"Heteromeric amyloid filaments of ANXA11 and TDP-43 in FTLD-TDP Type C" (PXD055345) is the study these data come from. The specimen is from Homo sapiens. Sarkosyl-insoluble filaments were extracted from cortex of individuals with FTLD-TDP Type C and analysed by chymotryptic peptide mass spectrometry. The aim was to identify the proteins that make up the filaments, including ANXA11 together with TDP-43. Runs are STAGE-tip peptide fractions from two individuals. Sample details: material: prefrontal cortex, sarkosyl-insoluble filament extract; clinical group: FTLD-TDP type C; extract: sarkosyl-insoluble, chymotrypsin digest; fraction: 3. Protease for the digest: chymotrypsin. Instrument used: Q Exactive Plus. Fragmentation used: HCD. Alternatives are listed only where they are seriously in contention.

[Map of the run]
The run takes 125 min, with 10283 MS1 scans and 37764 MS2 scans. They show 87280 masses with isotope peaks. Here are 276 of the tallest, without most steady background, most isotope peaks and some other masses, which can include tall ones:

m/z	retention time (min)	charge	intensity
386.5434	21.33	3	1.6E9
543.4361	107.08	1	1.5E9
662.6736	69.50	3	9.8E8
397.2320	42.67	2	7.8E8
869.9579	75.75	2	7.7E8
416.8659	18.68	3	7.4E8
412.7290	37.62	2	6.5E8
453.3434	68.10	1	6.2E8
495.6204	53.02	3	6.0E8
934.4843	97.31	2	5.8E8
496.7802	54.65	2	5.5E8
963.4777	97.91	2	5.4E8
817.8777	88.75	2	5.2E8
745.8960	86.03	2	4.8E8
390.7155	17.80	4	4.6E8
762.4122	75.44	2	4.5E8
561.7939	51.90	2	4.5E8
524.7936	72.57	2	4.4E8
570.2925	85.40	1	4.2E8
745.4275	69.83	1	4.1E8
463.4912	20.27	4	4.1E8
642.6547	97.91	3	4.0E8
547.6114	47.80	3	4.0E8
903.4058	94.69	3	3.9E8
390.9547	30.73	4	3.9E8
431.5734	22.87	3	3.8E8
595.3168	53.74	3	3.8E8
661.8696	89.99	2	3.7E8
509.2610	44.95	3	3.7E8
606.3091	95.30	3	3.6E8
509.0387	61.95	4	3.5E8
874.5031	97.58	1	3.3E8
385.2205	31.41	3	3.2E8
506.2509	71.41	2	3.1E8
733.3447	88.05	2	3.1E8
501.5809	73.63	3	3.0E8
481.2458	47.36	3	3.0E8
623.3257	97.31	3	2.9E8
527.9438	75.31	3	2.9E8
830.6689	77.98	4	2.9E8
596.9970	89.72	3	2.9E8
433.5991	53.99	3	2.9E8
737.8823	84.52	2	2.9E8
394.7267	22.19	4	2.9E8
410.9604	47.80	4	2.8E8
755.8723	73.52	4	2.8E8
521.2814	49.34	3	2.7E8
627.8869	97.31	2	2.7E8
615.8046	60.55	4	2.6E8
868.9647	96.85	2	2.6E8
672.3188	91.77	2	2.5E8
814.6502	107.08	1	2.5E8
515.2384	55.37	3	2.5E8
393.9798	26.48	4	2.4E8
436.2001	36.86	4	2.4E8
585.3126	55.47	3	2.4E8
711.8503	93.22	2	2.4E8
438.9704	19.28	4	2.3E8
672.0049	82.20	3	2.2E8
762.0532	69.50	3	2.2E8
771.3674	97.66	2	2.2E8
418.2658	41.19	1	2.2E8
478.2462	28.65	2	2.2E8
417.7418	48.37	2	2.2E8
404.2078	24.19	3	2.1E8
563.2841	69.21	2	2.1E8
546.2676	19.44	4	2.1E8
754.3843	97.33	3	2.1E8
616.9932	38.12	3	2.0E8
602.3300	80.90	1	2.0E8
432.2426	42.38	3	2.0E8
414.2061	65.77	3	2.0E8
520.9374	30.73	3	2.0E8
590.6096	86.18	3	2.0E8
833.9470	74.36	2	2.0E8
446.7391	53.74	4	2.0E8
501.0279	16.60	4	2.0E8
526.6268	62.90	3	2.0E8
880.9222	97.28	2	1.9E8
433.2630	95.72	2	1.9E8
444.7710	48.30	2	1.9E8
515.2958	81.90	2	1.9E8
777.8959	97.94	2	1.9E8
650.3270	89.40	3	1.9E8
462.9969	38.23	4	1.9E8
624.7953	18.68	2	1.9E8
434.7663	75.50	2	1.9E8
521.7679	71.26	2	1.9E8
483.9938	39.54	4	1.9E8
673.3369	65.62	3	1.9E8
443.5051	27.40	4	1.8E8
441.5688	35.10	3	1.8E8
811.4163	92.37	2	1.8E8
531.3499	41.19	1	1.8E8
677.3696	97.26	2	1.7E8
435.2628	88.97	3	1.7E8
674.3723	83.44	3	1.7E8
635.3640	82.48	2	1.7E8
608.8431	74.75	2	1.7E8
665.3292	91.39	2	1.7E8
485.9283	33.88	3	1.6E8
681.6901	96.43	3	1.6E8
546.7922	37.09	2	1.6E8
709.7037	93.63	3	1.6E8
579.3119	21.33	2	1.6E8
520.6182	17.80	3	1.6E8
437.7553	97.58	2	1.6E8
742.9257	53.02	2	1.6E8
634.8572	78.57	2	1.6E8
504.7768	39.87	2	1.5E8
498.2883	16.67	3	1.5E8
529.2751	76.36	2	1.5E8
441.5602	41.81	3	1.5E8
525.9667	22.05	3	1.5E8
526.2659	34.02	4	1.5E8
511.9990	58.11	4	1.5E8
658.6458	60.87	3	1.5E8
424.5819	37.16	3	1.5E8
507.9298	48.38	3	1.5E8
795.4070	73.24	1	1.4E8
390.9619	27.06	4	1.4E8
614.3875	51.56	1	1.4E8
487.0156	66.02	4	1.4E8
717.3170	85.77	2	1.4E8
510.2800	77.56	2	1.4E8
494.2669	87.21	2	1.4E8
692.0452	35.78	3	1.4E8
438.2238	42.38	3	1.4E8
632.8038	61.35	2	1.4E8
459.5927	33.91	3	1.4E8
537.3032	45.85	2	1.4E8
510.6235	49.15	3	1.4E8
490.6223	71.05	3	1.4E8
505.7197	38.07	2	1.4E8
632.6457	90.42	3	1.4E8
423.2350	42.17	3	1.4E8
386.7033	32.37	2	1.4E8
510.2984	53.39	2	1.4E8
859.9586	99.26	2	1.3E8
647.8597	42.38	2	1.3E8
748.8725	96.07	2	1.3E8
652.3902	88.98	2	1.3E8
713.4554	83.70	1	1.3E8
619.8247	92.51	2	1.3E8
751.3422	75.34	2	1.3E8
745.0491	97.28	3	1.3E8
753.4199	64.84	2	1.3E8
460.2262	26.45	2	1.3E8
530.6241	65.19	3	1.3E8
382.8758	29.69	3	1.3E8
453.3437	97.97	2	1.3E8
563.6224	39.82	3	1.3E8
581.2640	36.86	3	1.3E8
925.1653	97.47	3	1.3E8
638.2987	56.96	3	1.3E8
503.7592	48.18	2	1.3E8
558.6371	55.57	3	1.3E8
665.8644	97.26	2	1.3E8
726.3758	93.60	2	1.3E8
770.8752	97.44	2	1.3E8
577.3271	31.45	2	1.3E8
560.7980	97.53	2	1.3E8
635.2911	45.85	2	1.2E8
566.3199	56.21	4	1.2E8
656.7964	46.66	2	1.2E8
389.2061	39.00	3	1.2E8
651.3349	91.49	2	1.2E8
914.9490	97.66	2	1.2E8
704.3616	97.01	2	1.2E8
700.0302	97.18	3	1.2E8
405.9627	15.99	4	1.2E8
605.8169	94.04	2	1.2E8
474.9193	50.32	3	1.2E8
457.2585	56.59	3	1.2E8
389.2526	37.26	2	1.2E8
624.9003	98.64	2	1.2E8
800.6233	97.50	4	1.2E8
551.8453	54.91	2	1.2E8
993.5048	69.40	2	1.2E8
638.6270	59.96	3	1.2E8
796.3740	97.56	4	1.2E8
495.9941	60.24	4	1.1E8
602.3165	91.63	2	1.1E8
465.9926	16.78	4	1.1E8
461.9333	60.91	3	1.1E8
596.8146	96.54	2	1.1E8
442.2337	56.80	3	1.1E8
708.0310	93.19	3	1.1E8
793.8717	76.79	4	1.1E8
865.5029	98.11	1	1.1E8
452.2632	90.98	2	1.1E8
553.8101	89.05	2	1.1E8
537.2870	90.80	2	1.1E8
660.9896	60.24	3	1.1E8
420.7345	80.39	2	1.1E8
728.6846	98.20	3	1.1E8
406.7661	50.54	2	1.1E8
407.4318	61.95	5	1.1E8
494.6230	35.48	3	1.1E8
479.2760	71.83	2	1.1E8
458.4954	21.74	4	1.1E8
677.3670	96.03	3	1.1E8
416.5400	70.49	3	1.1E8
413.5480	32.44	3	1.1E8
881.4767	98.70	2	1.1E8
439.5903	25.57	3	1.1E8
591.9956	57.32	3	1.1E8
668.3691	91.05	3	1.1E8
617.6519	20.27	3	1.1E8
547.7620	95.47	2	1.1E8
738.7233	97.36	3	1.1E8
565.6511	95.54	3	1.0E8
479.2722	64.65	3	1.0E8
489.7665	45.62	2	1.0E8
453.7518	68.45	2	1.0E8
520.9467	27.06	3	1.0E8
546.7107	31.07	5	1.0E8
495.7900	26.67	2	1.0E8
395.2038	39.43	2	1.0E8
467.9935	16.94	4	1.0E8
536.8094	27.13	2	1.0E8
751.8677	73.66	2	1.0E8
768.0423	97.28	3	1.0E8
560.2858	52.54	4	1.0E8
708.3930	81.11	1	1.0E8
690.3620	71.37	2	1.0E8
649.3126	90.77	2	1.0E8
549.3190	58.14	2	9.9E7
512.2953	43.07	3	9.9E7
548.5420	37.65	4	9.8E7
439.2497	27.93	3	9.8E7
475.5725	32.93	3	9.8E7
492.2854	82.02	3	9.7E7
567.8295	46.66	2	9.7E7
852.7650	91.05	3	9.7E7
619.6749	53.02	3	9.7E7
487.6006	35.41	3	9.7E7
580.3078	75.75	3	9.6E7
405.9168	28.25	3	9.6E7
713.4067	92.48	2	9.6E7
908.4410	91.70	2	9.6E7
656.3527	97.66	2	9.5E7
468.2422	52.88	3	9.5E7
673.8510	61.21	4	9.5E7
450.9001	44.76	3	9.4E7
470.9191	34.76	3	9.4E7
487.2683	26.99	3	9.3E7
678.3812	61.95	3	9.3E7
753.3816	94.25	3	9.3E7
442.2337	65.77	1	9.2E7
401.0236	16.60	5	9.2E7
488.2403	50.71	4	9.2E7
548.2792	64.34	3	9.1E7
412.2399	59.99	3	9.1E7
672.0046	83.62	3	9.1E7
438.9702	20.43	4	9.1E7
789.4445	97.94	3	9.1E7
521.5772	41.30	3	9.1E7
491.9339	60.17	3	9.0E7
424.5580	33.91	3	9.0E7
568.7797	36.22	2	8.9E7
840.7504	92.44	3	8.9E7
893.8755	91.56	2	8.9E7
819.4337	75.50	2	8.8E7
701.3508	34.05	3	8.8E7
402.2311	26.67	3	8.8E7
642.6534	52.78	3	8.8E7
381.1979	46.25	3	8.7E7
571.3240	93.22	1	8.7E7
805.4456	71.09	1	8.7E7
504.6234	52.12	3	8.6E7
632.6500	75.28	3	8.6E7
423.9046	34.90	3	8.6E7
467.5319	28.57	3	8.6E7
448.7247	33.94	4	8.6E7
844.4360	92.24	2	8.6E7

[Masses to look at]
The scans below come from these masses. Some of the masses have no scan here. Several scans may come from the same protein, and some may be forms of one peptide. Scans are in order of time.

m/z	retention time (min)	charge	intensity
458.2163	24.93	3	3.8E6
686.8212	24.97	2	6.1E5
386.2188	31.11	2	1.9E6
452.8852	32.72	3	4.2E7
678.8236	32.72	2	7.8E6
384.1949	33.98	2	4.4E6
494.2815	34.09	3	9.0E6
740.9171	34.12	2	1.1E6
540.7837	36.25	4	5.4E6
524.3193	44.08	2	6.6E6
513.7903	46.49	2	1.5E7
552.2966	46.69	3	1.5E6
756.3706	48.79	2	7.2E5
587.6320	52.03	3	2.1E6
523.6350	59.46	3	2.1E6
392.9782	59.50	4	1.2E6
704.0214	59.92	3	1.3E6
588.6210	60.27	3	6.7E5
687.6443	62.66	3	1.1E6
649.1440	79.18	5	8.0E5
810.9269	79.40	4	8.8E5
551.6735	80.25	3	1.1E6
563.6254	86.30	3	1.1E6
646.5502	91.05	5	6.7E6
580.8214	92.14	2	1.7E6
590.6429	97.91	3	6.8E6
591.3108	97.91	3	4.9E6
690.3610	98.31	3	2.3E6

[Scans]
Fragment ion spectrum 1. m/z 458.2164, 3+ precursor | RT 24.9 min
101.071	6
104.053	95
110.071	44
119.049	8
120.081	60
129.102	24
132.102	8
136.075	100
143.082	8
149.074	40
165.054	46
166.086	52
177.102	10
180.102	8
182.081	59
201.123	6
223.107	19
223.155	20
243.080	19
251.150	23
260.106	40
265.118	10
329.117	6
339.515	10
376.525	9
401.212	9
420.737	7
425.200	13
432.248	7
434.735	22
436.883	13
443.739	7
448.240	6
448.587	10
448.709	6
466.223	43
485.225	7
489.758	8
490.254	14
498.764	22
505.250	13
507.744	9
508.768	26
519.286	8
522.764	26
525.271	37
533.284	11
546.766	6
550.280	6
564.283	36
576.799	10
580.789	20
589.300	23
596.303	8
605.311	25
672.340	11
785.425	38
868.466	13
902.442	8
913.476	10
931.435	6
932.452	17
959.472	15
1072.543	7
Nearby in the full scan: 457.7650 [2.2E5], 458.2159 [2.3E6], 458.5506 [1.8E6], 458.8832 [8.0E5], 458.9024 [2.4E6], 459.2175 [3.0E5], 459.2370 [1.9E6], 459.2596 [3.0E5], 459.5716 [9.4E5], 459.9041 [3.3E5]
Explained peaks: y1 +Y 182.08 | y2 +M(+15.99) 329.12 | b2 +MQ 260.11 | b9 931.44 | b9++ 466.22 | b10++ +I 522.76 | y2-CH4SO 265.12 | b2-NH3 243.08 | prec-CH4SO+++ 436.88 | Q immonium 101.07 | M immonium 104.05 | Y immonium 136.08
Top candidate: MQSGRKGADIM(+15.99)Y (prob. 90%)
Source protein: ADP/ATP translocase 1 (SLC25A4, P12235) (or a close relative)

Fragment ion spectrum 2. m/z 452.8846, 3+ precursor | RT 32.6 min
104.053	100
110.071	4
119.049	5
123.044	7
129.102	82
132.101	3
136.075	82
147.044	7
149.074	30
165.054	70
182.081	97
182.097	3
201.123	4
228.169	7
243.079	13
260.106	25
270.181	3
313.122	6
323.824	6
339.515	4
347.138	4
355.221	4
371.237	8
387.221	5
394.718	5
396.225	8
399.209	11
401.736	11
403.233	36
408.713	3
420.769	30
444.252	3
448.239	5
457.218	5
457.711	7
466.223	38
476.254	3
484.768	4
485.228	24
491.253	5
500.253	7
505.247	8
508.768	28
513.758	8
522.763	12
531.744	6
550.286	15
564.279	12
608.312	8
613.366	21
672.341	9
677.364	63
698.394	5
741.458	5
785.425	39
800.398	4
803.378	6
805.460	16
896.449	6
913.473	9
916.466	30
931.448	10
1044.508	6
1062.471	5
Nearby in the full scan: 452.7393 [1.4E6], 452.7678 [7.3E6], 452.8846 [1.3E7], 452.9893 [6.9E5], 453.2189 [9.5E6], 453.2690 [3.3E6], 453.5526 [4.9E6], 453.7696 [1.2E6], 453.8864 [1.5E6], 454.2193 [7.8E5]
Compared with scan 1, this peptide measures about 16.00 Da lighter. Recurring here: scan 1's b2, b9, b9++, b10++ and y1. Shifted by that mass: scan 1's y2 to 313.12.
Explained peaks: y1 +Y 182.08 | y2 +M 313.12 | b2 +MQ 260.11 | b3 +S 347.14 | b8++ 408.71 | b9 +D 931.45 | b9++ 466.22 | b10++ +I 522.76 | b2-NH3 243.08 | b9-H2O++ 457.22 | b9-NH3++ 457.71 | b10-H2O++ 513.76 | M immonium 104.05 | Y immonium 136.08
Top candidate: MQSGRKGADIMY (prob. 99%)
Source protein: ADP/ATP translocase 1 (SLC25A4, P12235) (or a close relative)

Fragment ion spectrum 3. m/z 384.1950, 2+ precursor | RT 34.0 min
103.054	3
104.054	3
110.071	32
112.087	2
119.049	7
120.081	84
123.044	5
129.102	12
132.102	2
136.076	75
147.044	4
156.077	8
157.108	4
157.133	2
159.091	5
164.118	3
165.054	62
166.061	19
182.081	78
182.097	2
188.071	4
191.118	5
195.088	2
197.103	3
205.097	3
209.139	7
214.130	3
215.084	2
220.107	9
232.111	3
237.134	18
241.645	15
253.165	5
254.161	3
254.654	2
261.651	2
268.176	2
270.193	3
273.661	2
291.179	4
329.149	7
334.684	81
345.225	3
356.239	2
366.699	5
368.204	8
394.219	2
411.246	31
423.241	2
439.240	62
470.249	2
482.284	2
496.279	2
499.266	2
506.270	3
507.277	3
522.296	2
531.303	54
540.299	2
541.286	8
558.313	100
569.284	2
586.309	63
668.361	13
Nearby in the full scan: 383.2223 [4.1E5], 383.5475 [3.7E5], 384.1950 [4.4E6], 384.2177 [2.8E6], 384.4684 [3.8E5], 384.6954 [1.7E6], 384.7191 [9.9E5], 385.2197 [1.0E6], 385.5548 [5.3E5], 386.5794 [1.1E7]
Explained peaks: y1 +Y 182.08 | y2 +F 329.15 | b2 +RP 254.16 | b4 +GG 368.20 | b5 +A 439.24 | b6 +F 586.31 | b2-NH3 237.13 | b6-NH3 569.28 | a5 411.25 | a6 558.31 | R-NH3 immonium 112.09 | F immonium 120.08 | Y immonium 136.08
Top candidate: RPGGAFY (prob. 95%)
Source protein: Thiol S-methyltransferase TMT1A (TMT1A, Q9H8H3)

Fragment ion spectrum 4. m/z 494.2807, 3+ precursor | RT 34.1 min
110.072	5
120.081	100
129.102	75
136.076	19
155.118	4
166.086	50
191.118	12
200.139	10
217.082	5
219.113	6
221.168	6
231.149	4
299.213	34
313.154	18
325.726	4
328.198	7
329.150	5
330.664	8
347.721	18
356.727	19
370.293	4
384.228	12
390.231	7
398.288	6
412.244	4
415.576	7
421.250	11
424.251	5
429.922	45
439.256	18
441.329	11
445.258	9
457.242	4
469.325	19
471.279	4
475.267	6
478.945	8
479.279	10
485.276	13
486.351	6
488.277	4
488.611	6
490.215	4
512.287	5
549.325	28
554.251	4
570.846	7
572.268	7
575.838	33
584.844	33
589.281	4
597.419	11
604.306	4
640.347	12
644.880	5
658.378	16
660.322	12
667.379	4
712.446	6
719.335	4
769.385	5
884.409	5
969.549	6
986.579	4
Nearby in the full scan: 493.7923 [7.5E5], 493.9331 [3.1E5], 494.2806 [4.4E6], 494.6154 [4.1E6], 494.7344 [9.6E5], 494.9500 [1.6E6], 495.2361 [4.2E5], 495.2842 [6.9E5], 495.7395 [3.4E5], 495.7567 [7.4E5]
Explained peaks: y1 +F 166.09 | y2 +F 313.15 | y4 +KA 512.29 | y6 +GA 640.35 | y7 +E 769.39 | y8 +D 884.41 | b3 +RKI 398.29 | b4 +A 469.33 | b5 +K 597.42 | b5++ 299.21 | b6 +D 712.45 | b6++ 356.73 | b7++ +E 421.25 | b9 +GA 969.55 | b9++ 485.28 | b10++ +K 549.33 | b11++ +A 584.84 | b12++ +F 658.38 | b6-H2O++ 347.72 | b7-H2O++ 412.24 | b11-H2O++ 575.84 | a3 370.29 | a4 441.33 | prec-H2O+++ 488.28 | int(AF-CO) 191.12 | int(AK) 200.14 | int(AF) 219.11 | int(GAKA) 328.20 | F immonium 120.08 | prec-H2O+++ 13C 488.61
Top candidate: RKIAKDEGAKAFF (prob. 99%)
Source protein: ADP/ATP translocase 1 (SLC25A4, P12235)

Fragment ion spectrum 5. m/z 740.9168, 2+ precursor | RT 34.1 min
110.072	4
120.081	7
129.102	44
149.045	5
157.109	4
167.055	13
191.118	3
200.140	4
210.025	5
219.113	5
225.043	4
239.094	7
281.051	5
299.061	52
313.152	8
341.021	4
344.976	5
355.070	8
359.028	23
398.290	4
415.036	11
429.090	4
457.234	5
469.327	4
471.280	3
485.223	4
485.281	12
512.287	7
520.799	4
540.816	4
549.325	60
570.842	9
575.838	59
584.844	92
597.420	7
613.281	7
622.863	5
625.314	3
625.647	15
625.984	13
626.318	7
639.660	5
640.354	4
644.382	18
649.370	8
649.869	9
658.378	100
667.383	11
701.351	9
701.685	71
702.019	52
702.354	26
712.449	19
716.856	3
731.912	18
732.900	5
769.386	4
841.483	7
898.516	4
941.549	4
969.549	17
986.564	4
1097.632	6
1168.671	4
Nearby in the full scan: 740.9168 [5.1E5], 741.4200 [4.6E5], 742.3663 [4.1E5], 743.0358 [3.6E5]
Same neutral mass as scan 4, in a different charge state and at about the same time. Recurring here: scan 4's b9++, b10++, b11++, b12++, y2, y4, y6 and y7.
Explained peaks: y2 +FF 313.15 | y4 +KA 512.29 | y6 +GA 640.35 | y7 +E 769.39 | b3 +RKI 398.29 | b4 +A 469.33 | b5 +K 597.42 | b6 +D 712.45 | b7 +E 841.48 | b8 +G 898.52 | b9 +A 969.55 | b9++ 485.28 | b10 +K 1097.63 | b10++ 549.33 | b11 +A 1168.67 | b11++ 584.84 | b12++ +F 658.38 | b10-NH3++ 540.82 | b11-H2O++ 575.84 | b12-H2O++ 649.37 | b12-NH3++ 649.87 | a9 941.55 | prec-H2O++ 731.91 | int(AF-CO) 191.12 | int(AK) 200.14 | int(AF) 219.11 | F immonium 120.08
Top candidate: RKIAKDEGAKAFF (prob. 99%)
Source protein: ADP/ATP translocase 1 (SLC25A4, P12235)

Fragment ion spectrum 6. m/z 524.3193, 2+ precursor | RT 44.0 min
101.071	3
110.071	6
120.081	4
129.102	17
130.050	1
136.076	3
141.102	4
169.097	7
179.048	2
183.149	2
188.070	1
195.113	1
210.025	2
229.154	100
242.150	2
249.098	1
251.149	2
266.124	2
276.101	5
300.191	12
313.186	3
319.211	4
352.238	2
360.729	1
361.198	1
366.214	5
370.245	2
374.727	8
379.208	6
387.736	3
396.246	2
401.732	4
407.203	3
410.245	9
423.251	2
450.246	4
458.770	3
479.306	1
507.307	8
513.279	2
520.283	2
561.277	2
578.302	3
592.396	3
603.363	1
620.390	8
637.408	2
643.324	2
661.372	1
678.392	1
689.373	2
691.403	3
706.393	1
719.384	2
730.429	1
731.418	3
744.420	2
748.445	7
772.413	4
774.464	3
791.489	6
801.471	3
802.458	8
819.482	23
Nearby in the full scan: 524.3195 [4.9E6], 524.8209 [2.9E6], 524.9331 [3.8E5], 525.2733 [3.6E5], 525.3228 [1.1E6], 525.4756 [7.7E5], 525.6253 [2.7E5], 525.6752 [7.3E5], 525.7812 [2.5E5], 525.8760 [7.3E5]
Explained peaks: y2 +PL 229.15 | y3 +A 300.19 | y6 +HIQ 678.39 | b3 +KLQ 370.25 | b4 +H 507.31 | b5 +I 620.39 | b6 +Q 748.45 | b6++ 374.73 | b7 +A 819.48 | b7++ 410.25 | b8++ +P 458.77 | y6-NH3 661.37 | b3-H2O 352.24 | b5-NH3 603.36 | b6-H2O 730.43 | b6-NH3 731.42 | b6-NH3++ 366.21 | b7-H2O 801.47 | b7-NH3 802.46 | b7-NH3++ 401.73 | a4 479.31 | a5 592.40 | a7 791.49 | int(AP-CO) 141.10 | int(AP) 169.10 | int(LQ) 242.15 | int(HI) 251.15 | int(QH) 266.12 | int(IQA) 313.19 | int(LQH) 379.21 | int(HIQA) 450.25 | Q immonium 101.07 | H immonium 110.07
Top candidate: KLQHIQAPL (prob. 99%)
Source protein: Thiol S-methyltransferase TMT1A (TMT1A, Q9H8H3)

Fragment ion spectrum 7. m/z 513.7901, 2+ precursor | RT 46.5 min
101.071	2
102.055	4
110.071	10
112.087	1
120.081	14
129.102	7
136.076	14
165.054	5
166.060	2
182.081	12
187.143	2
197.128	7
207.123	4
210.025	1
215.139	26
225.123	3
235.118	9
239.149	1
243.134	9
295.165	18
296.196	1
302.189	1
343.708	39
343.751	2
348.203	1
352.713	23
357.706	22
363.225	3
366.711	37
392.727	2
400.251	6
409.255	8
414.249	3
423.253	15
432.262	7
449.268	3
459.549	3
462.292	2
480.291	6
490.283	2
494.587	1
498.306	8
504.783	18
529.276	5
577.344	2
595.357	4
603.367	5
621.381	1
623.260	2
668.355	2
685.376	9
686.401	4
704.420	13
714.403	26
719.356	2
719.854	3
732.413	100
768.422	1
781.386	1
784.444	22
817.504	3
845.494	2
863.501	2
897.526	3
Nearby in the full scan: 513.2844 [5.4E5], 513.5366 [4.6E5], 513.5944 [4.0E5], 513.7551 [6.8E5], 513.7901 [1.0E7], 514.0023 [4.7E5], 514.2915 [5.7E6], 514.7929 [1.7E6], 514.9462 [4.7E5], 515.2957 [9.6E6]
Explained peaks: y1 +Y 182.08 | y2 +I 295.17 | y4 +PH 529.28 | y5 +R 685.38 | y6 +V 784.44 | y6++ 392.73 | y7 +L 897.53 | y7++ 449.27 | b2 +EL 243.13 | b4 +VR 498.31 | b5 +P 595.36 | b6 +H 732.41 | b6++ 366.71 | b7 +I 845.49 | b7++ 423.25 | y5-NH3 668.36 | b2-H2O 225.12 | b4-H2O 480.29 | b5-H2O 577.34 | b6-H2O 714.40 | b6-H2O++ 357.71 | b7-H2O++ 414.25 | a1 102.06 | a2 215.14 | a6 704.42 | a7 817.50 | prec-H2O++ 504.78 | int(PH-CO) 207.12 | int(PH) 235.12 | int(PHI) 348.20 | H immonium 110.07 | R-NH3 immonium 112.09 | Y immonium 136.08
Top candidate: ELVRPHIY (prob. 99%)
Source protein: Thiol S-methyltransferase TMT1A (TMT1A, Q9H8H3)

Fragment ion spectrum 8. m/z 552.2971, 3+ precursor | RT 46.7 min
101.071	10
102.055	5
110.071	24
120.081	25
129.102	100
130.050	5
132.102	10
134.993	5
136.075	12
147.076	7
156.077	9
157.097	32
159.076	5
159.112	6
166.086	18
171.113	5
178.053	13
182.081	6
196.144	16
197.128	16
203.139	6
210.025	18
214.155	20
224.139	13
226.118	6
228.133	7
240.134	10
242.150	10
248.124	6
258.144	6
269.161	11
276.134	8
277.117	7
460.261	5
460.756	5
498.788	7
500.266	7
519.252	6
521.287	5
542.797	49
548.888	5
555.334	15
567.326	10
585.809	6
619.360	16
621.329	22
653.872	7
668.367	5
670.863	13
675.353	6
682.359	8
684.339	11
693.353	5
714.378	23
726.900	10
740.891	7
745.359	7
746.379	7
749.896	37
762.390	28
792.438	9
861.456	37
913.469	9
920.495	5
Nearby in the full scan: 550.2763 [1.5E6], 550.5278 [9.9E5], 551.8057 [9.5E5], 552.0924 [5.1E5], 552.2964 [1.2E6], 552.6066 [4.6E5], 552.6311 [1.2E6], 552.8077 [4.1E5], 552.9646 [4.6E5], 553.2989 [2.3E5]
Explained peaks: y1 +L 132.10 | y2 +H 269.16 | y6 684.34 | y8 +TK 913.47 | y9++ +K 521.29 | y10++ +E 585.81 | y11++ +A 621.33 | y12++ +V 670.86 | y13++ +S 714.38 | y14++ +A 749.90 | y14+++ 500.27 | b2 +GV 157.10 | b3 +A 228.13 | b15++ 762.39 | y14-H2O++ 740.89 | a2 129.10 | int(AS) 159.08 | int(VA) 171.11 | int(EK-H2O) 240.13 | int(EK) 258.14 | Q immonium 101.07 | E immonium 102.06 | H immonium 110.07
Top candidate: GVASVAEKTKEQASHL (prob. 99%)
Source protein: Beta-synuclein (SNCB, Q16143)

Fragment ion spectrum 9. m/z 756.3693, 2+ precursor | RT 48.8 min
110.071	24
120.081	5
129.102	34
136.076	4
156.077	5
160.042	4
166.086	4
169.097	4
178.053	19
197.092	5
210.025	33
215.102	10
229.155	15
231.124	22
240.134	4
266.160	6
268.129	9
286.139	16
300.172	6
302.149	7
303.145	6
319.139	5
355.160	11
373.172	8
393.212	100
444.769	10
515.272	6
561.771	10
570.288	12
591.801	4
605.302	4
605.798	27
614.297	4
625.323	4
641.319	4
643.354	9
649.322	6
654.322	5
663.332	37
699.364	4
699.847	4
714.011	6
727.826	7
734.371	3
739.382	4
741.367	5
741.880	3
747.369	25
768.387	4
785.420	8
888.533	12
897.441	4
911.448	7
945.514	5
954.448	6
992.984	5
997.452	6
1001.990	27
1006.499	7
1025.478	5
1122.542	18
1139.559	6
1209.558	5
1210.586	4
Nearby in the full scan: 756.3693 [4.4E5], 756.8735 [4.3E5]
Explained peaks: y2 +PW 302.15 | y4 +GR 515.27 | y7 +GGR 785.42 | y7++ 393.21 | y11 1139.56 | y11++ 570.29 | y13++ +AS 649.32 | y14++ +T 699.85 | b2 +(+42.01)-AT 215.10 | b3 +A 286.14 | b4 +S 373.17 | b13 1210.59 | b13++ 605.80 | b14++ +P 654.32 | y7-NH3 768.39 | y9-NH3 954.45 | y10-NH3 1025.48 | y11-NH3 1122.54 | y11-NH3++ 561.77 | b2-H2O 197.09 | b3-H2O 268.13 | b4-H2O 355.16 | prec-H2O++ 747.37 | int(PA) 169.10 | int(PAA) 240.13
Top candidate: (+42.01)-ATASPAADGGRGRPW (prob. 98%)
Source protein: ERI1 exoribonuclease 3 (ERI3, O43414)

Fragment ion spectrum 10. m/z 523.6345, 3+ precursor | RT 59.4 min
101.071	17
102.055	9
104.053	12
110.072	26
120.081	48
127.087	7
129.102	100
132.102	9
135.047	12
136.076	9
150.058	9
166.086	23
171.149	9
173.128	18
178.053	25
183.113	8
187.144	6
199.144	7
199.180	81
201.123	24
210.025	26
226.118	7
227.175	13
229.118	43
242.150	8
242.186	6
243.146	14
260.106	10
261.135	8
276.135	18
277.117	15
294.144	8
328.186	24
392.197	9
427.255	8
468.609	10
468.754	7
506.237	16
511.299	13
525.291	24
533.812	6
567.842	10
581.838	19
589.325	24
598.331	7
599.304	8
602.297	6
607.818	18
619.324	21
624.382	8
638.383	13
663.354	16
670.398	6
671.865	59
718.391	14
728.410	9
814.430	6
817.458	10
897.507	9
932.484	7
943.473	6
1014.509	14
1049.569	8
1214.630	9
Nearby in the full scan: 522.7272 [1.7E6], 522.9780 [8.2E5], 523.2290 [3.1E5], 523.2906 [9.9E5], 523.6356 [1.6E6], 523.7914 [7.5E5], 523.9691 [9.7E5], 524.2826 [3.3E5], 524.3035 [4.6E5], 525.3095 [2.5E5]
Explained peaks: y1 +F 166.09 | y2 +Q 294.14 | y6 814.43 | y7 +E 943.47 | y8 +A 1014.51 | y10 +SI 1214.63 | y10++ 607.82 | y11++ +K 671.87 | y12++ +I 728.41 | b2 +LI 227.18 | b10++ 581.84 | b11++ +L 638.38 | y2-H2O 276.14 | y2-NH3 277.12 | y10-NH3++ 599.30 | y11-NH3++ 663.35 | a2 199.18 | Q immonium 101.07 | E immonium 102.06 | H immonium 110.07 | F immonium 120.08
Top candidate: LIKSIAENRHLQF (prob. 99%)
Source protein: Thiol S-methyltransferase TMT1A (TMT1A, Q9H8H3)

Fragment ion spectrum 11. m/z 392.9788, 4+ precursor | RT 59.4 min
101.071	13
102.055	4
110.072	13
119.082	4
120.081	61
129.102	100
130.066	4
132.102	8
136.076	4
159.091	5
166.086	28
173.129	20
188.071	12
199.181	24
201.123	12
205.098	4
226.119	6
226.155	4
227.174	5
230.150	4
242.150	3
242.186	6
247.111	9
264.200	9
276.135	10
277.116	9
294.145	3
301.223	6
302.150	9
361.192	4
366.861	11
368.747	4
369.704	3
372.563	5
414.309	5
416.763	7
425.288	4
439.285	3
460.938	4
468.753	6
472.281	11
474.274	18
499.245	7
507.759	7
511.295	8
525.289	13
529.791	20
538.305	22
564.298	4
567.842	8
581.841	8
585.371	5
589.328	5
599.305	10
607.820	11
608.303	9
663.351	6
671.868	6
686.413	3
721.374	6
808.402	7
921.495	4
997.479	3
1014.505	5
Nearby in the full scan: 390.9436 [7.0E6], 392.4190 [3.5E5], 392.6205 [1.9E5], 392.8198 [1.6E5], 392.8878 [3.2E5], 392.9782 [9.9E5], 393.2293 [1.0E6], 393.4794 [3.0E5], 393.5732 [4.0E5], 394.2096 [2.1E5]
Same neutral mass as scan 10, at another charge and at about the same time. Recurring here: that scan's b2, b10++, y1, y2, y8, y10++ and y11++.
Explained peaks: y1 +F 166.09 | y2 +Q 294.15 | y8 1014.51 | y8++ 507.76 | y9++ +I 564.30 | y10++ +S 607.82 | y11++ +K 671.87 | b2 +LI 227.17 | b10++ 581.84 | y2-H2O 276.14 | y2-NH3 277.12 | y8-NH3 997.48 | y8-NH3++ 499.25 | y10-NH3++ 599.31 | y11-NH3++ 663.35 | a2 199.18 | Q immonium 101.07 | E immonium 102.06 | H immonium 110.07 | F immonium 120.08
Top candidate: LIKSIAENRHLQF (prob. 99%)
Source protein: Thiol S-methyltransferase TMT1A (TMT1A, Q9H8H3)

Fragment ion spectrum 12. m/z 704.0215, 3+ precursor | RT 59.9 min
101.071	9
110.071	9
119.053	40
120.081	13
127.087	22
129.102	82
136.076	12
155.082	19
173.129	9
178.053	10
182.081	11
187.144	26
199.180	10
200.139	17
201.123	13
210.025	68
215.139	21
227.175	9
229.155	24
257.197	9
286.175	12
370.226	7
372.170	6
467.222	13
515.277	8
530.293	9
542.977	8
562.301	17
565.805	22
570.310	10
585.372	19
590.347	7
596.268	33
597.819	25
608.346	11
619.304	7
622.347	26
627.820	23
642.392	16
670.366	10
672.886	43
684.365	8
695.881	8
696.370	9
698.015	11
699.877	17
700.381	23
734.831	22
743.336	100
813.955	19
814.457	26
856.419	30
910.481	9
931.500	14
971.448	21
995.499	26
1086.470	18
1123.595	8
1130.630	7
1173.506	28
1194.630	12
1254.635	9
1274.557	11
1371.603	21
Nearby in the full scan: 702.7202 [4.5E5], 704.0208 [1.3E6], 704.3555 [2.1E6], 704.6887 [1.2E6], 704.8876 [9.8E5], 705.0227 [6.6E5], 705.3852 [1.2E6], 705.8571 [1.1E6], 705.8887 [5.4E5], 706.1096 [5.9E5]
Explained peaks: y1 +Y 182.08 | y3 +RE 467.22 | y4 +E 596.27 | y5 +F 743.34 | y5++ 372.17 | y6 +I 856.42 | y7 +D 971.45 | y8 +D 1086.47 | y9 +S 1173.51 | y10 +T 1274.56 | y11 +P 1371.60 | y12++ +P 734.83 | b2 +KK 257.20 | b2++ 129.10 | b5 +TVQ 585.37 | b6 +G 642.39 | b7++ +P 370.23 | b11++ 570.31 | b12 +D 1254.64 | b12++ 627.82 | b13++ +I 684.37 | b12-NH3++ 619.30 | prec-H2O+++ 698.02 | int(GP-CO) 127.09 | int(GP) 155.08 | int(TV-CO) 173.13 | int(TV) 201.12 | Q immonium 101.07 | F immonium 120.08 | Y immonium 136.08
Top candidate: KKTVQGPPTSDDIFEREY (prob. 99%)
Source protein: Ornithine aminotransferase, mitochondrial (OAT, P04181)

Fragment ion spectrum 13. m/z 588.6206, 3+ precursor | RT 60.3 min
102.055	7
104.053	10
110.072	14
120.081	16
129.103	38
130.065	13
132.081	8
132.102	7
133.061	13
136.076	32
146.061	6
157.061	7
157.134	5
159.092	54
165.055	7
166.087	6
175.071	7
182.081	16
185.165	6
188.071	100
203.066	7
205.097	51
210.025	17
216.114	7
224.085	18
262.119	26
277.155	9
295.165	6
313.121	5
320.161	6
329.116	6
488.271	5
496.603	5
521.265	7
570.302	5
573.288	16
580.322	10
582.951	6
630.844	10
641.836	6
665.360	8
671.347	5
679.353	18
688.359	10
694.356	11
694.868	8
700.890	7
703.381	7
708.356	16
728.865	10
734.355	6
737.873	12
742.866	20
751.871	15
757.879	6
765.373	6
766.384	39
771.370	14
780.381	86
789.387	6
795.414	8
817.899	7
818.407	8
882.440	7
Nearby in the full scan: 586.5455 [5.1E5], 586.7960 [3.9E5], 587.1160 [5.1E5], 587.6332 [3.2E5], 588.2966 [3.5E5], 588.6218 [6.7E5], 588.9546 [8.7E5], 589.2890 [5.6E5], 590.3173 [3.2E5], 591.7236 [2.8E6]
Explained peaks: y1 +W 205.10 | y2 +G 262.12 | y7 734.36 | y9++ +IK 488.27 | y11++ +RE 630.84 | y12++ +D 688.36 | y13+++ +W 521.27 | b2 +SD 203.07 | b12++ 708.36 | b13++ +S 751.87 | b14++ +G 780.38 | y12-H2O++ 679.35 | b13-H2O++ 742.87 | b14-H2O++ 771.37 | a2 175.07 | E immonium 102.06 | W immonium 159.09
Top candidate: SDWDREIKRTGASGW (prob. 99%)
Source protein: Myotubularin-related protein 10 (MTMR10, Q9NXD2)

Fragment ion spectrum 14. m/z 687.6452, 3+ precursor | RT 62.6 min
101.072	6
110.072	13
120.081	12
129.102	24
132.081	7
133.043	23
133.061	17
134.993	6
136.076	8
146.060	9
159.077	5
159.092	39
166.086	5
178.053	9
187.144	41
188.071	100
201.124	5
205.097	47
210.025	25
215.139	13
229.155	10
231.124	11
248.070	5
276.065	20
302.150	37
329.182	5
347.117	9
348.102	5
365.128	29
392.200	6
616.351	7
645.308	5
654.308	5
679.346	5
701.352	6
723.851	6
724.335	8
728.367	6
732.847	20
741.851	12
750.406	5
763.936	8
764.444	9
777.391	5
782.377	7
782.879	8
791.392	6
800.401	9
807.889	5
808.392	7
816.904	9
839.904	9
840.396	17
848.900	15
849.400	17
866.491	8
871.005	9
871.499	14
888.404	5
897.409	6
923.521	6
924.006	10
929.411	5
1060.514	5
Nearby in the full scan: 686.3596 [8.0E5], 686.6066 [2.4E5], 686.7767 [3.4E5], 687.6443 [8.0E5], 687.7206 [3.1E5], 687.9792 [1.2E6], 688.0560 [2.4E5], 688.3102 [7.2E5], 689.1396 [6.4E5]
Explained peaks: y1 +W 205.10 | y2 +C(+57.02) 365.13 | b8 800.40 | b10 +IM(+15.99) 1060.51 | b14++ 741.85 | b15++ +V 791.39 | b16++ +D 848.90 | y2-H2O 347.12 | b12-NH3++ 654.31 | b14-H2O++ 732.85 | b15-NH3++ 782.88 | b16-H2O++ 839.90 | b16-NH3++ 840.40 | a1 101.07 | C(cam) immonium 133.04 | Y immonium 136.08 | W immonium 159.09 | b16++ 13C 849.40
Top candidate: QSGRKGADIM(+15.99)YTGTVDC(+57.02)W (prob. 90%)
Source protein: ADP/ATP translocase 1 (SLC25A4, P12235) (or a close relative)

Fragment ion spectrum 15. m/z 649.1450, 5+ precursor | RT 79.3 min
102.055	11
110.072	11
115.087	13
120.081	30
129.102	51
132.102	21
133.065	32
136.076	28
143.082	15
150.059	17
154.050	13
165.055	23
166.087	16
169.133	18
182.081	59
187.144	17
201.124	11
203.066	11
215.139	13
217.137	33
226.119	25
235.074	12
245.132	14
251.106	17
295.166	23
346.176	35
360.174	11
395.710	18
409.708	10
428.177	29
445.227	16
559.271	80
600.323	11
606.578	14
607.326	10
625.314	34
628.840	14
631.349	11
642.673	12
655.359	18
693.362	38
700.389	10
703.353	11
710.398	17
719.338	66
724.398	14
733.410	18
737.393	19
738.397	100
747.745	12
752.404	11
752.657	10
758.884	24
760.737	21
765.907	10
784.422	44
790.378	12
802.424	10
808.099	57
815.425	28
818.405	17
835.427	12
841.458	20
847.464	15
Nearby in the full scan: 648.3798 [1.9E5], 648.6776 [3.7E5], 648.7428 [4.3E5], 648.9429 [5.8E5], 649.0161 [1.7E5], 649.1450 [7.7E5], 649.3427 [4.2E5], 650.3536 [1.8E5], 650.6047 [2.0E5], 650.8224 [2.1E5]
Explained peaks: y1 +Y 182.08 | y2 +L 295.17 | y21+++ 760.74 | y22+++ +A 784.42 | y23+++ +A 808.10 | b2 +SM(+15.99) 235.07 | b7 719.34 | b7++ 360.17 | b8 +V 818.41 | b8++ 409.71 | b9++ +A 445.23 | E immonium 102.06 | Y immonium 136.08
Top candidate: SM(+15.99)AKEGVVAAAEKTKQGVTEAAEKTKEGVLY via the M+2 peak (prob. 60%)
Source protein: Beta-synuclein (SNCB, Q16143), if the peptide is right

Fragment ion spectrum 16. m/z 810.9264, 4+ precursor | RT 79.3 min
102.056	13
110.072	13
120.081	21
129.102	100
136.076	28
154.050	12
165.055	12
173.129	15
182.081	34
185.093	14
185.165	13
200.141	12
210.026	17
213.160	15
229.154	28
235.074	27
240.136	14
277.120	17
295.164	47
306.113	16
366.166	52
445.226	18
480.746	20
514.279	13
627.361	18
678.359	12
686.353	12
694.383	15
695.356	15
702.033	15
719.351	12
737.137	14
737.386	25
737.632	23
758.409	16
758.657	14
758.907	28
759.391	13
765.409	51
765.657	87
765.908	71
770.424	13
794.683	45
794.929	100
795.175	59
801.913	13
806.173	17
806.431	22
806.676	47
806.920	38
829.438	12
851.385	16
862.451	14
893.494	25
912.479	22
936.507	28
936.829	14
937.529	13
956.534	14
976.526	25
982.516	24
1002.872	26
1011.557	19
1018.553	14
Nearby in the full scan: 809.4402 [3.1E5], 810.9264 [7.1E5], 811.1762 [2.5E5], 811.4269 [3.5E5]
Explained peaks: y1 +Y 182.08 | y2 +L 295.16 | y8 937.53 | y18++ 976.53 | b2 +SM(+15.99) 235.07 | b3 +A 306.11 | b7 719.35 | b9++ +VA 445.23 | b10++ +A 480.75 | b14++ 695.36 | b15++ +K 759.39 | b29+++ 982.52 | b14-H2O++ 686.35 | prec-H2O++++ 806.17 | prec-NH3++++ 806.43 | E immonium 102.06 | Y immonium 136.08 | prec-NH3++++ 13C 806.68 | prec-NH3++++ 13C2 806.92
Top candidate: SM(+15.99)AKEGVVAAAEKTKQGVTEAAEKTKEGVLY via the M+1 peak (prob. 90%)
Source protein: Beta-synuclein (SNCB, Q16143)

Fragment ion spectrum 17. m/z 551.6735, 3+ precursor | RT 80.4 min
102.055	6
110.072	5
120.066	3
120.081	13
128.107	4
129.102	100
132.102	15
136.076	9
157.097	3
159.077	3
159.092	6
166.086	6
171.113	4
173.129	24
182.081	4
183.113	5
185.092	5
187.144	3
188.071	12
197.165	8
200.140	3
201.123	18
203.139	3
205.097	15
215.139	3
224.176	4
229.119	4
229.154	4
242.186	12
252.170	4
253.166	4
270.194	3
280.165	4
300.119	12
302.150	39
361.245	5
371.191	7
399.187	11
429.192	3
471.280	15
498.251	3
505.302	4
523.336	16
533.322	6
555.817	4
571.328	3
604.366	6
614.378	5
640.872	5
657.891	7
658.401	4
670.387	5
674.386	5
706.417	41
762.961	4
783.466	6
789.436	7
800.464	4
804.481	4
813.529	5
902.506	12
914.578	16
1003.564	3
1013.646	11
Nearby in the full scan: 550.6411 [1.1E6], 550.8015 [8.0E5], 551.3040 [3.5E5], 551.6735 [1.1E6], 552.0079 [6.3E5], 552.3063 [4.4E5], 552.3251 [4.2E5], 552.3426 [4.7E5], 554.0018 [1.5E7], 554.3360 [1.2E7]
Explained peaks: y1 +L 132.10 | y8 813.53 | y9 +T 914.58 | y10 +V 1013.65 | y12++ +DV 614.38 | y13++ +S 657.89 | y14++ +P 706.42 | y14+++ 471.28 | y15++ +L 762.96 | b2 +KL 242.19 | b2-H2O 224.18 | int(PSD) 300.12 | int(PSDV) 399.19
Top candidate: KLPSDVVTAVRGKGLL (prob. 99%)
Source protein: Ornithine aminotransferase, mitochondrial (OAT, P04181)

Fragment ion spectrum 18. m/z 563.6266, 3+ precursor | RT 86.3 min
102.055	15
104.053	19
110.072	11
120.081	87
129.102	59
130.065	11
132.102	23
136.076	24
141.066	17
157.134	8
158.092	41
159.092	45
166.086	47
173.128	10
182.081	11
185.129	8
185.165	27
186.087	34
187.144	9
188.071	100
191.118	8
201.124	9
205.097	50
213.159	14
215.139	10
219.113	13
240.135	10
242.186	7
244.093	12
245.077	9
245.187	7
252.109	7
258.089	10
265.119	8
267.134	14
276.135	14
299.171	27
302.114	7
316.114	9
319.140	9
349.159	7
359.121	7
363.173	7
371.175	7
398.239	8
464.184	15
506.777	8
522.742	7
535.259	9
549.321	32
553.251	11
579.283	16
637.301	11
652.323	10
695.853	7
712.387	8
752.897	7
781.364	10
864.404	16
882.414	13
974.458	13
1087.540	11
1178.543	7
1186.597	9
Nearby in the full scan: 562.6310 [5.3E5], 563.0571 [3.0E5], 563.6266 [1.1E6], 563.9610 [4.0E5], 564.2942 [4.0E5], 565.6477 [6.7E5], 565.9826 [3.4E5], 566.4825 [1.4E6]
Explained peaks: y1 +W 205.10 | y2 +A 276.14 | y9 1178.54 | y11++ +VI 695.85 | b2 +NA 186.09 | b3 +I 299.17 | b4 +V 398.24 | a2 158.09 | E immonium 102.06 | W immonium 159.09
Top candidate: NAIVIKETKDWDAW (prob. 90%)
Source protein: Ornithine aminotransferase, mitochondrial (OAT, P04181)

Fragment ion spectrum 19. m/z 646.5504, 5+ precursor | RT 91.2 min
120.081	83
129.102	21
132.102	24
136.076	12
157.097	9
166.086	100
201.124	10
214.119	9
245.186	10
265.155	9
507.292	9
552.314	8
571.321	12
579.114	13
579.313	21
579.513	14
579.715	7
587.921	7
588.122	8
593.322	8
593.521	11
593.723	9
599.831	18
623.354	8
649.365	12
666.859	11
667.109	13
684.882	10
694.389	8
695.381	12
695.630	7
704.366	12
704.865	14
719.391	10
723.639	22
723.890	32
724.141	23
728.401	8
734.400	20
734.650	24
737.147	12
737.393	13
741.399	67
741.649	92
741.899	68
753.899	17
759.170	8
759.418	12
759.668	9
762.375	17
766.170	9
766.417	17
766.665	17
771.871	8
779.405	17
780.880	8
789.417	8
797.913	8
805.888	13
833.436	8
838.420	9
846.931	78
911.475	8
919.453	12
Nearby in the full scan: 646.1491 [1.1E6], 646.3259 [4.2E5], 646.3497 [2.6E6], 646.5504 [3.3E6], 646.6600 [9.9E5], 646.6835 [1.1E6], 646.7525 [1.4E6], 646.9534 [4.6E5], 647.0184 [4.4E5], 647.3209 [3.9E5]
Explained peaks: y1 +F 166.09 | y2 +V 265.16 | b2 +VG 157.10 | b10++ 507.29 | b11++ +Q 571.32 | b12++ +G 599.83 | b13++ +V 649.37 | b14++ +A 684.88 | b15++ +S 728.40 | b15-H2O++ 719.39 | a2 129.10 | F immonium 120.08
Top candidate: VGSKTREGVVQGVASVAEKTKEQASHLGGAVF via the M+2 peak (prob. 90%)
Source protein: Beta-synuclein (SNCB, Q16143)

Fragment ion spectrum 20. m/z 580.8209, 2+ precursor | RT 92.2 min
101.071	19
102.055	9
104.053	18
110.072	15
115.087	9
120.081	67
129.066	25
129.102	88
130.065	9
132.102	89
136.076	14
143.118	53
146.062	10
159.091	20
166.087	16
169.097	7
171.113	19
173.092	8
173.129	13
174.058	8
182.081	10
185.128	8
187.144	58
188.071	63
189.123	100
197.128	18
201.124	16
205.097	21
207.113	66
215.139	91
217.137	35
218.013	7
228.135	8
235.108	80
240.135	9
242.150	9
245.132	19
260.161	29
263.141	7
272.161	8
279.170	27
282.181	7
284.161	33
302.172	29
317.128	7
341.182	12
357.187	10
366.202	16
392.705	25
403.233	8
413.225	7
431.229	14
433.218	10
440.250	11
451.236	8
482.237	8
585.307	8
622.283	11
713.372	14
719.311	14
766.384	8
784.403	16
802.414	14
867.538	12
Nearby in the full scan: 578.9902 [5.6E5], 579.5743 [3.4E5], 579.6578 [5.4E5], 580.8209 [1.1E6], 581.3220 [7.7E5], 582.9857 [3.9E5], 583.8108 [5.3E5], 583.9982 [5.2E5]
Explained peaks: y1 +L 132.10 | y2 +G 189.12 | y3 +A 260.16 | b2 +MI 245.13 | b8 802.41 | y2-H2O 171.11 | y3-H2O 242.15 | b7-H2O 713.37 | b8-H2O 784.40 | a2 217.14 | int(VAG) 228.14 | int(VTA) 272.16 | Q immonium 101.07 | M immonium 104.05
Top candidate: MIAQSVTAVAGL (prob. 90%)
Source protein: ADP/ATP translocase 1 (SLC25A4, P12235)

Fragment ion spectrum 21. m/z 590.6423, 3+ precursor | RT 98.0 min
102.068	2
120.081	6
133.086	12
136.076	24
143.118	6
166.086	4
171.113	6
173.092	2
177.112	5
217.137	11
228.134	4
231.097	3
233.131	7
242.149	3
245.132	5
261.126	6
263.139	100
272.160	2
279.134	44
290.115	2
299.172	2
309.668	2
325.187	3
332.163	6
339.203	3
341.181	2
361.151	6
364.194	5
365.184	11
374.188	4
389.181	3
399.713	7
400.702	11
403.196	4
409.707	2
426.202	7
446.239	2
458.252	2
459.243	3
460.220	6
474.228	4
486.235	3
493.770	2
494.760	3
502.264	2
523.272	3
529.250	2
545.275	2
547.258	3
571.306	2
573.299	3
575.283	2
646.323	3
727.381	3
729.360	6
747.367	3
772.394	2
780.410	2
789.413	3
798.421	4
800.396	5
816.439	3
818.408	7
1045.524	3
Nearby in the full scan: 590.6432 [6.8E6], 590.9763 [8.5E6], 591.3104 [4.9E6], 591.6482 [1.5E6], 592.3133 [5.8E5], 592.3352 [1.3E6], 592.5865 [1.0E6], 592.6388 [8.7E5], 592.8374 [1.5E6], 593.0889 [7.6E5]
Explained peaks: y1 +F 166.09 | y2 +P 263.14 | y3 +Y 426.20 | b2 +M(+15.99)I 261.13 | b3 +A 332.16 | b4 +Q 460.22 | b5 +S 547.26 | b6 +V 646.32 | b7 +T 747.37 | b8 +A 818.41 | b11 +VAG 1045.52 | b5-H2O 529.25 | b7-H2O 729.36 | b8-H2O 800.40 | a2 233.13 | int(AV-CO) 143.12 | int(AV) 171.11 | int(TA) 173.09 | int(VAG) 228.13 | int(AVA) 242.15 | int(VTA) 272.16 | int(AVAG) 299.17 | F immonium 120.08 | Y immonium 136.08
Top candidate: M(+15.99)IAQSVTAVAGLVSYPF (prob. 99%)
Source protein: ADP/ATP translocase 1 (SLC25A4, P12235)

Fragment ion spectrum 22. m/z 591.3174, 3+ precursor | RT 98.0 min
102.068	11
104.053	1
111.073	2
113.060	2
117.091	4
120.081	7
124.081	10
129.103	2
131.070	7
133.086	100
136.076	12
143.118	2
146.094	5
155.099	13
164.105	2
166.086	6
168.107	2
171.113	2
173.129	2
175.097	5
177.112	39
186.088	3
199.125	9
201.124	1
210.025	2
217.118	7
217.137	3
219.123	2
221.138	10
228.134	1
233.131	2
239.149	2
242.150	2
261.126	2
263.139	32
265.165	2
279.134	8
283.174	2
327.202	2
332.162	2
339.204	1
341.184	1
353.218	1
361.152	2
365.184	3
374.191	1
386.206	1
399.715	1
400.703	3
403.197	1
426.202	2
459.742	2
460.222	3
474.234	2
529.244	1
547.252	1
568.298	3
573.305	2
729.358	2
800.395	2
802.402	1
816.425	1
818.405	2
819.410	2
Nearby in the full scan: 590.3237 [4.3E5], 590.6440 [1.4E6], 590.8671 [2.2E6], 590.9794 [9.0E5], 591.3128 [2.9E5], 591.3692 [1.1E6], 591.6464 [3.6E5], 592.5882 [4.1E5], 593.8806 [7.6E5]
Explained peaks: y1 +F 166.09 | y2 +P 263.14 | y3 +Y 426.20 | b2 +M(+15.99)I 261.13 | b3 +A 332.16 | b4 +Q 460.22 | b5 +S 547.25 | b8 +VTA 818.41 | b5-H2O 529.24 | b7-H2O 729.36 | b8-H2O 800.40 | a2 233.13 | int(VAG) 228.13 | int(AVA) 242.15 | int(AQSV) 386.21 | M immonium 104.05 | F immonium 120.08 | Y immonium 136.08 | b8 13C 819.41
Top candidate: M(+15.99)IAQSVTAVAGLVSYPF via the M+2 peak (prob. 90%)
Source protein: ADP/ATP translocase 1 (SLC25A4, P12235)

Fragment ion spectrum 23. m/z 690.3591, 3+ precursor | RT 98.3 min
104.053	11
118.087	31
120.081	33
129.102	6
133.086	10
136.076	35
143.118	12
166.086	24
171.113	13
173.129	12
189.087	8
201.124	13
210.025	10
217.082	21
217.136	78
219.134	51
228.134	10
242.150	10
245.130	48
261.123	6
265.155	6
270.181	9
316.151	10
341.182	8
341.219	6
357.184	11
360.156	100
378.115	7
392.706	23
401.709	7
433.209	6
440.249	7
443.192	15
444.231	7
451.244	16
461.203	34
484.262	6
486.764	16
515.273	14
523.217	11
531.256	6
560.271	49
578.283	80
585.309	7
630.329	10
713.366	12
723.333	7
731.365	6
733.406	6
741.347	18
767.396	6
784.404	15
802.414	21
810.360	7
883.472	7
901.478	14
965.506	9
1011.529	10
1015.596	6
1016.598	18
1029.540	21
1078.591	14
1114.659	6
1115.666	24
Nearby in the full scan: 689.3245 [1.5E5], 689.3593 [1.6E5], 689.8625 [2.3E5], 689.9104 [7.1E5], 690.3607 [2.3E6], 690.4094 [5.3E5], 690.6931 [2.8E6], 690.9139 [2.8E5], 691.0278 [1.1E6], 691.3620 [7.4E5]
Explained peaks: y1 +V 118.09 | y2 +T 219.13 | y5 +PFD 578.28 | y6 +Y 741.35 | y17+++ 585.31 | b2 +MI 245.13 | b4 +AQ 444.23 | b5 +S 531.26 | b6 +V 630.33 | b8 +TA 802.41 | b9 +V 901.48 | b11 +AG 1029.54 | y2-H2O 201.12 | y3-H2O 316.15 | y5-H2O 560.27 | y6-H2O 723.33 | y7-H2O 810.36 | b7-H2O 713.37 | b8-H2O 784.40 | b9-H2O 883.47 | b11-H2O 1011.53 | a2 217.14 | int(AV-CO) 143.12 | int(AV) 171.11 | int(DT-CO) 189.09 | int(DT) 217.08 | int(VAG) 228.13 | int(AVA) 242.15 | int(YP) 261.12 | int(GLV) 270.18 | int(VAGL) 341.22 | int(PFD) 360.16 | int(PFDT) 461.20 | int(YPFD) 523.22 | M immonium 104.05 | F immonium 120.08 | Y immonium 136.08
Top candidate: MIAQSVTAVAGLVSYPFDTV (prob. 99%)
Source protein: ADP/ATP translocase 1 (SLC25A4, P12235)

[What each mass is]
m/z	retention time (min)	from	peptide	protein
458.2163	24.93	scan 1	MQSGRKGADIM(+15.99)Y	SLC25A4 (or a close relative)
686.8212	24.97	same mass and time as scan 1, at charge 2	MQSGRKGADIM(+15.99)Y	SLC25A4 (or a close relative)
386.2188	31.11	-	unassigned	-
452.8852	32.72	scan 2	MQSGRKGADIMY	SLC25A4 (or a close relative)
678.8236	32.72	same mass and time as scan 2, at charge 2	MQSGRKGADIMY	SLC25A4 (or a close relative)
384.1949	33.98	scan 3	RPGGAFY	TMT1A
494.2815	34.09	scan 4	RKIAKDEGAKAFF	SLC25A4
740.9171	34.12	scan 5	RKIAKDEGAKAFF	SLC25A4
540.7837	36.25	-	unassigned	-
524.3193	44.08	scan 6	KLQHIQAPL	TMT1A
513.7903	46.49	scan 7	ELVRPHIY	TMT1A
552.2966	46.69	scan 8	GVASVAEKTKEQASHL	SNCB
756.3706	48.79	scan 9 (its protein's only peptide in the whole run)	(+42.01)-ATASPAADGGRGRPW	ERI3 (rests on one peptide)
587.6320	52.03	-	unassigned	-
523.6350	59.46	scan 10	LIKSIAENRHLQF	TMT1A
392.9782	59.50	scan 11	LIKSIAENRHLQF	TMT1A
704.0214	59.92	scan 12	KKTVQGPPTSDDIFEREY	OAT
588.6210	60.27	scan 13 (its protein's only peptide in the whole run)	SDWDREIKRTGASGW	MTMR10 (rests on one peptide)
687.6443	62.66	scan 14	QSGRKGADIM(+15.99)YTGTVDC(+57.02)W	SLC25A4 (or a close relative)
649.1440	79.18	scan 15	SM(+15.99)AKEGVVAAAEKTKQGVTEAAEKTKEGVLY via the M+2 peak (uncertain)	SNCB, if the peptide is right
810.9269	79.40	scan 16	SM(+15.99)AKEGVVAAAEKTKQGVTEAAEKTKEGVLY via the M+1 peak	SNCB
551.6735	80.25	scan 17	KLPSDVVTAVRGKGLL	OAT
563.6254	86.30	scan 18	NAIVIKETKDWDAW	OAT
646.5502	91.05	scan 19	VGSKTREGVVQGVASVAEKTKEQASHLGGAVF via the M+2 peak	SNCB
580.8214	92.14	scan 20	MIAQSVTAVAGL	SLC25A4
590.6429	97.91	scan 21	M(+15.99)IAQSVTAVAGLVSYPF	SLC25A4
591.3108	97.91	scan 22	M(+15.99)IAQSVTAVAGLVSYPF via the M+2 peak	SLC25A4
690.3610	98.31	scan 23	MIAQSVTAVAGLVSYPFDTV	SLC25A4

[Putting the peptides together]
- Scans 1, 2, 4, 5, 14, 20, 21, 22 and 23: 6 peptides of ADP/ATP translocase 1 (SLC25A4, P12235). These scans cover residues 215-234 and 240-271 of its 298 residues. 2 of the peptides could also come from a close relative.
- Scans 3, 6, 7, 10 and 11: 4 peptides of Thiol S-methyltransferase TMT1A (TMT1A, Q9H8H3). These scans cover residues 107-119, 165-171, 221-229 and 232-239 of its 244 residues.
- Scans 8, 16 and 19: 3 peptides of Beta-synuclein (SNCB, Q16143). These scans cover residues 9-71 of its 134 residues. Scan 15 may belong here too.
- Scans 12, 17 and 18: 3 peptides of Ornithine aminotransferase, mitochondrial (OAT, P04181). These scans cover residues 31-48 and 362-391 of its 439 residues.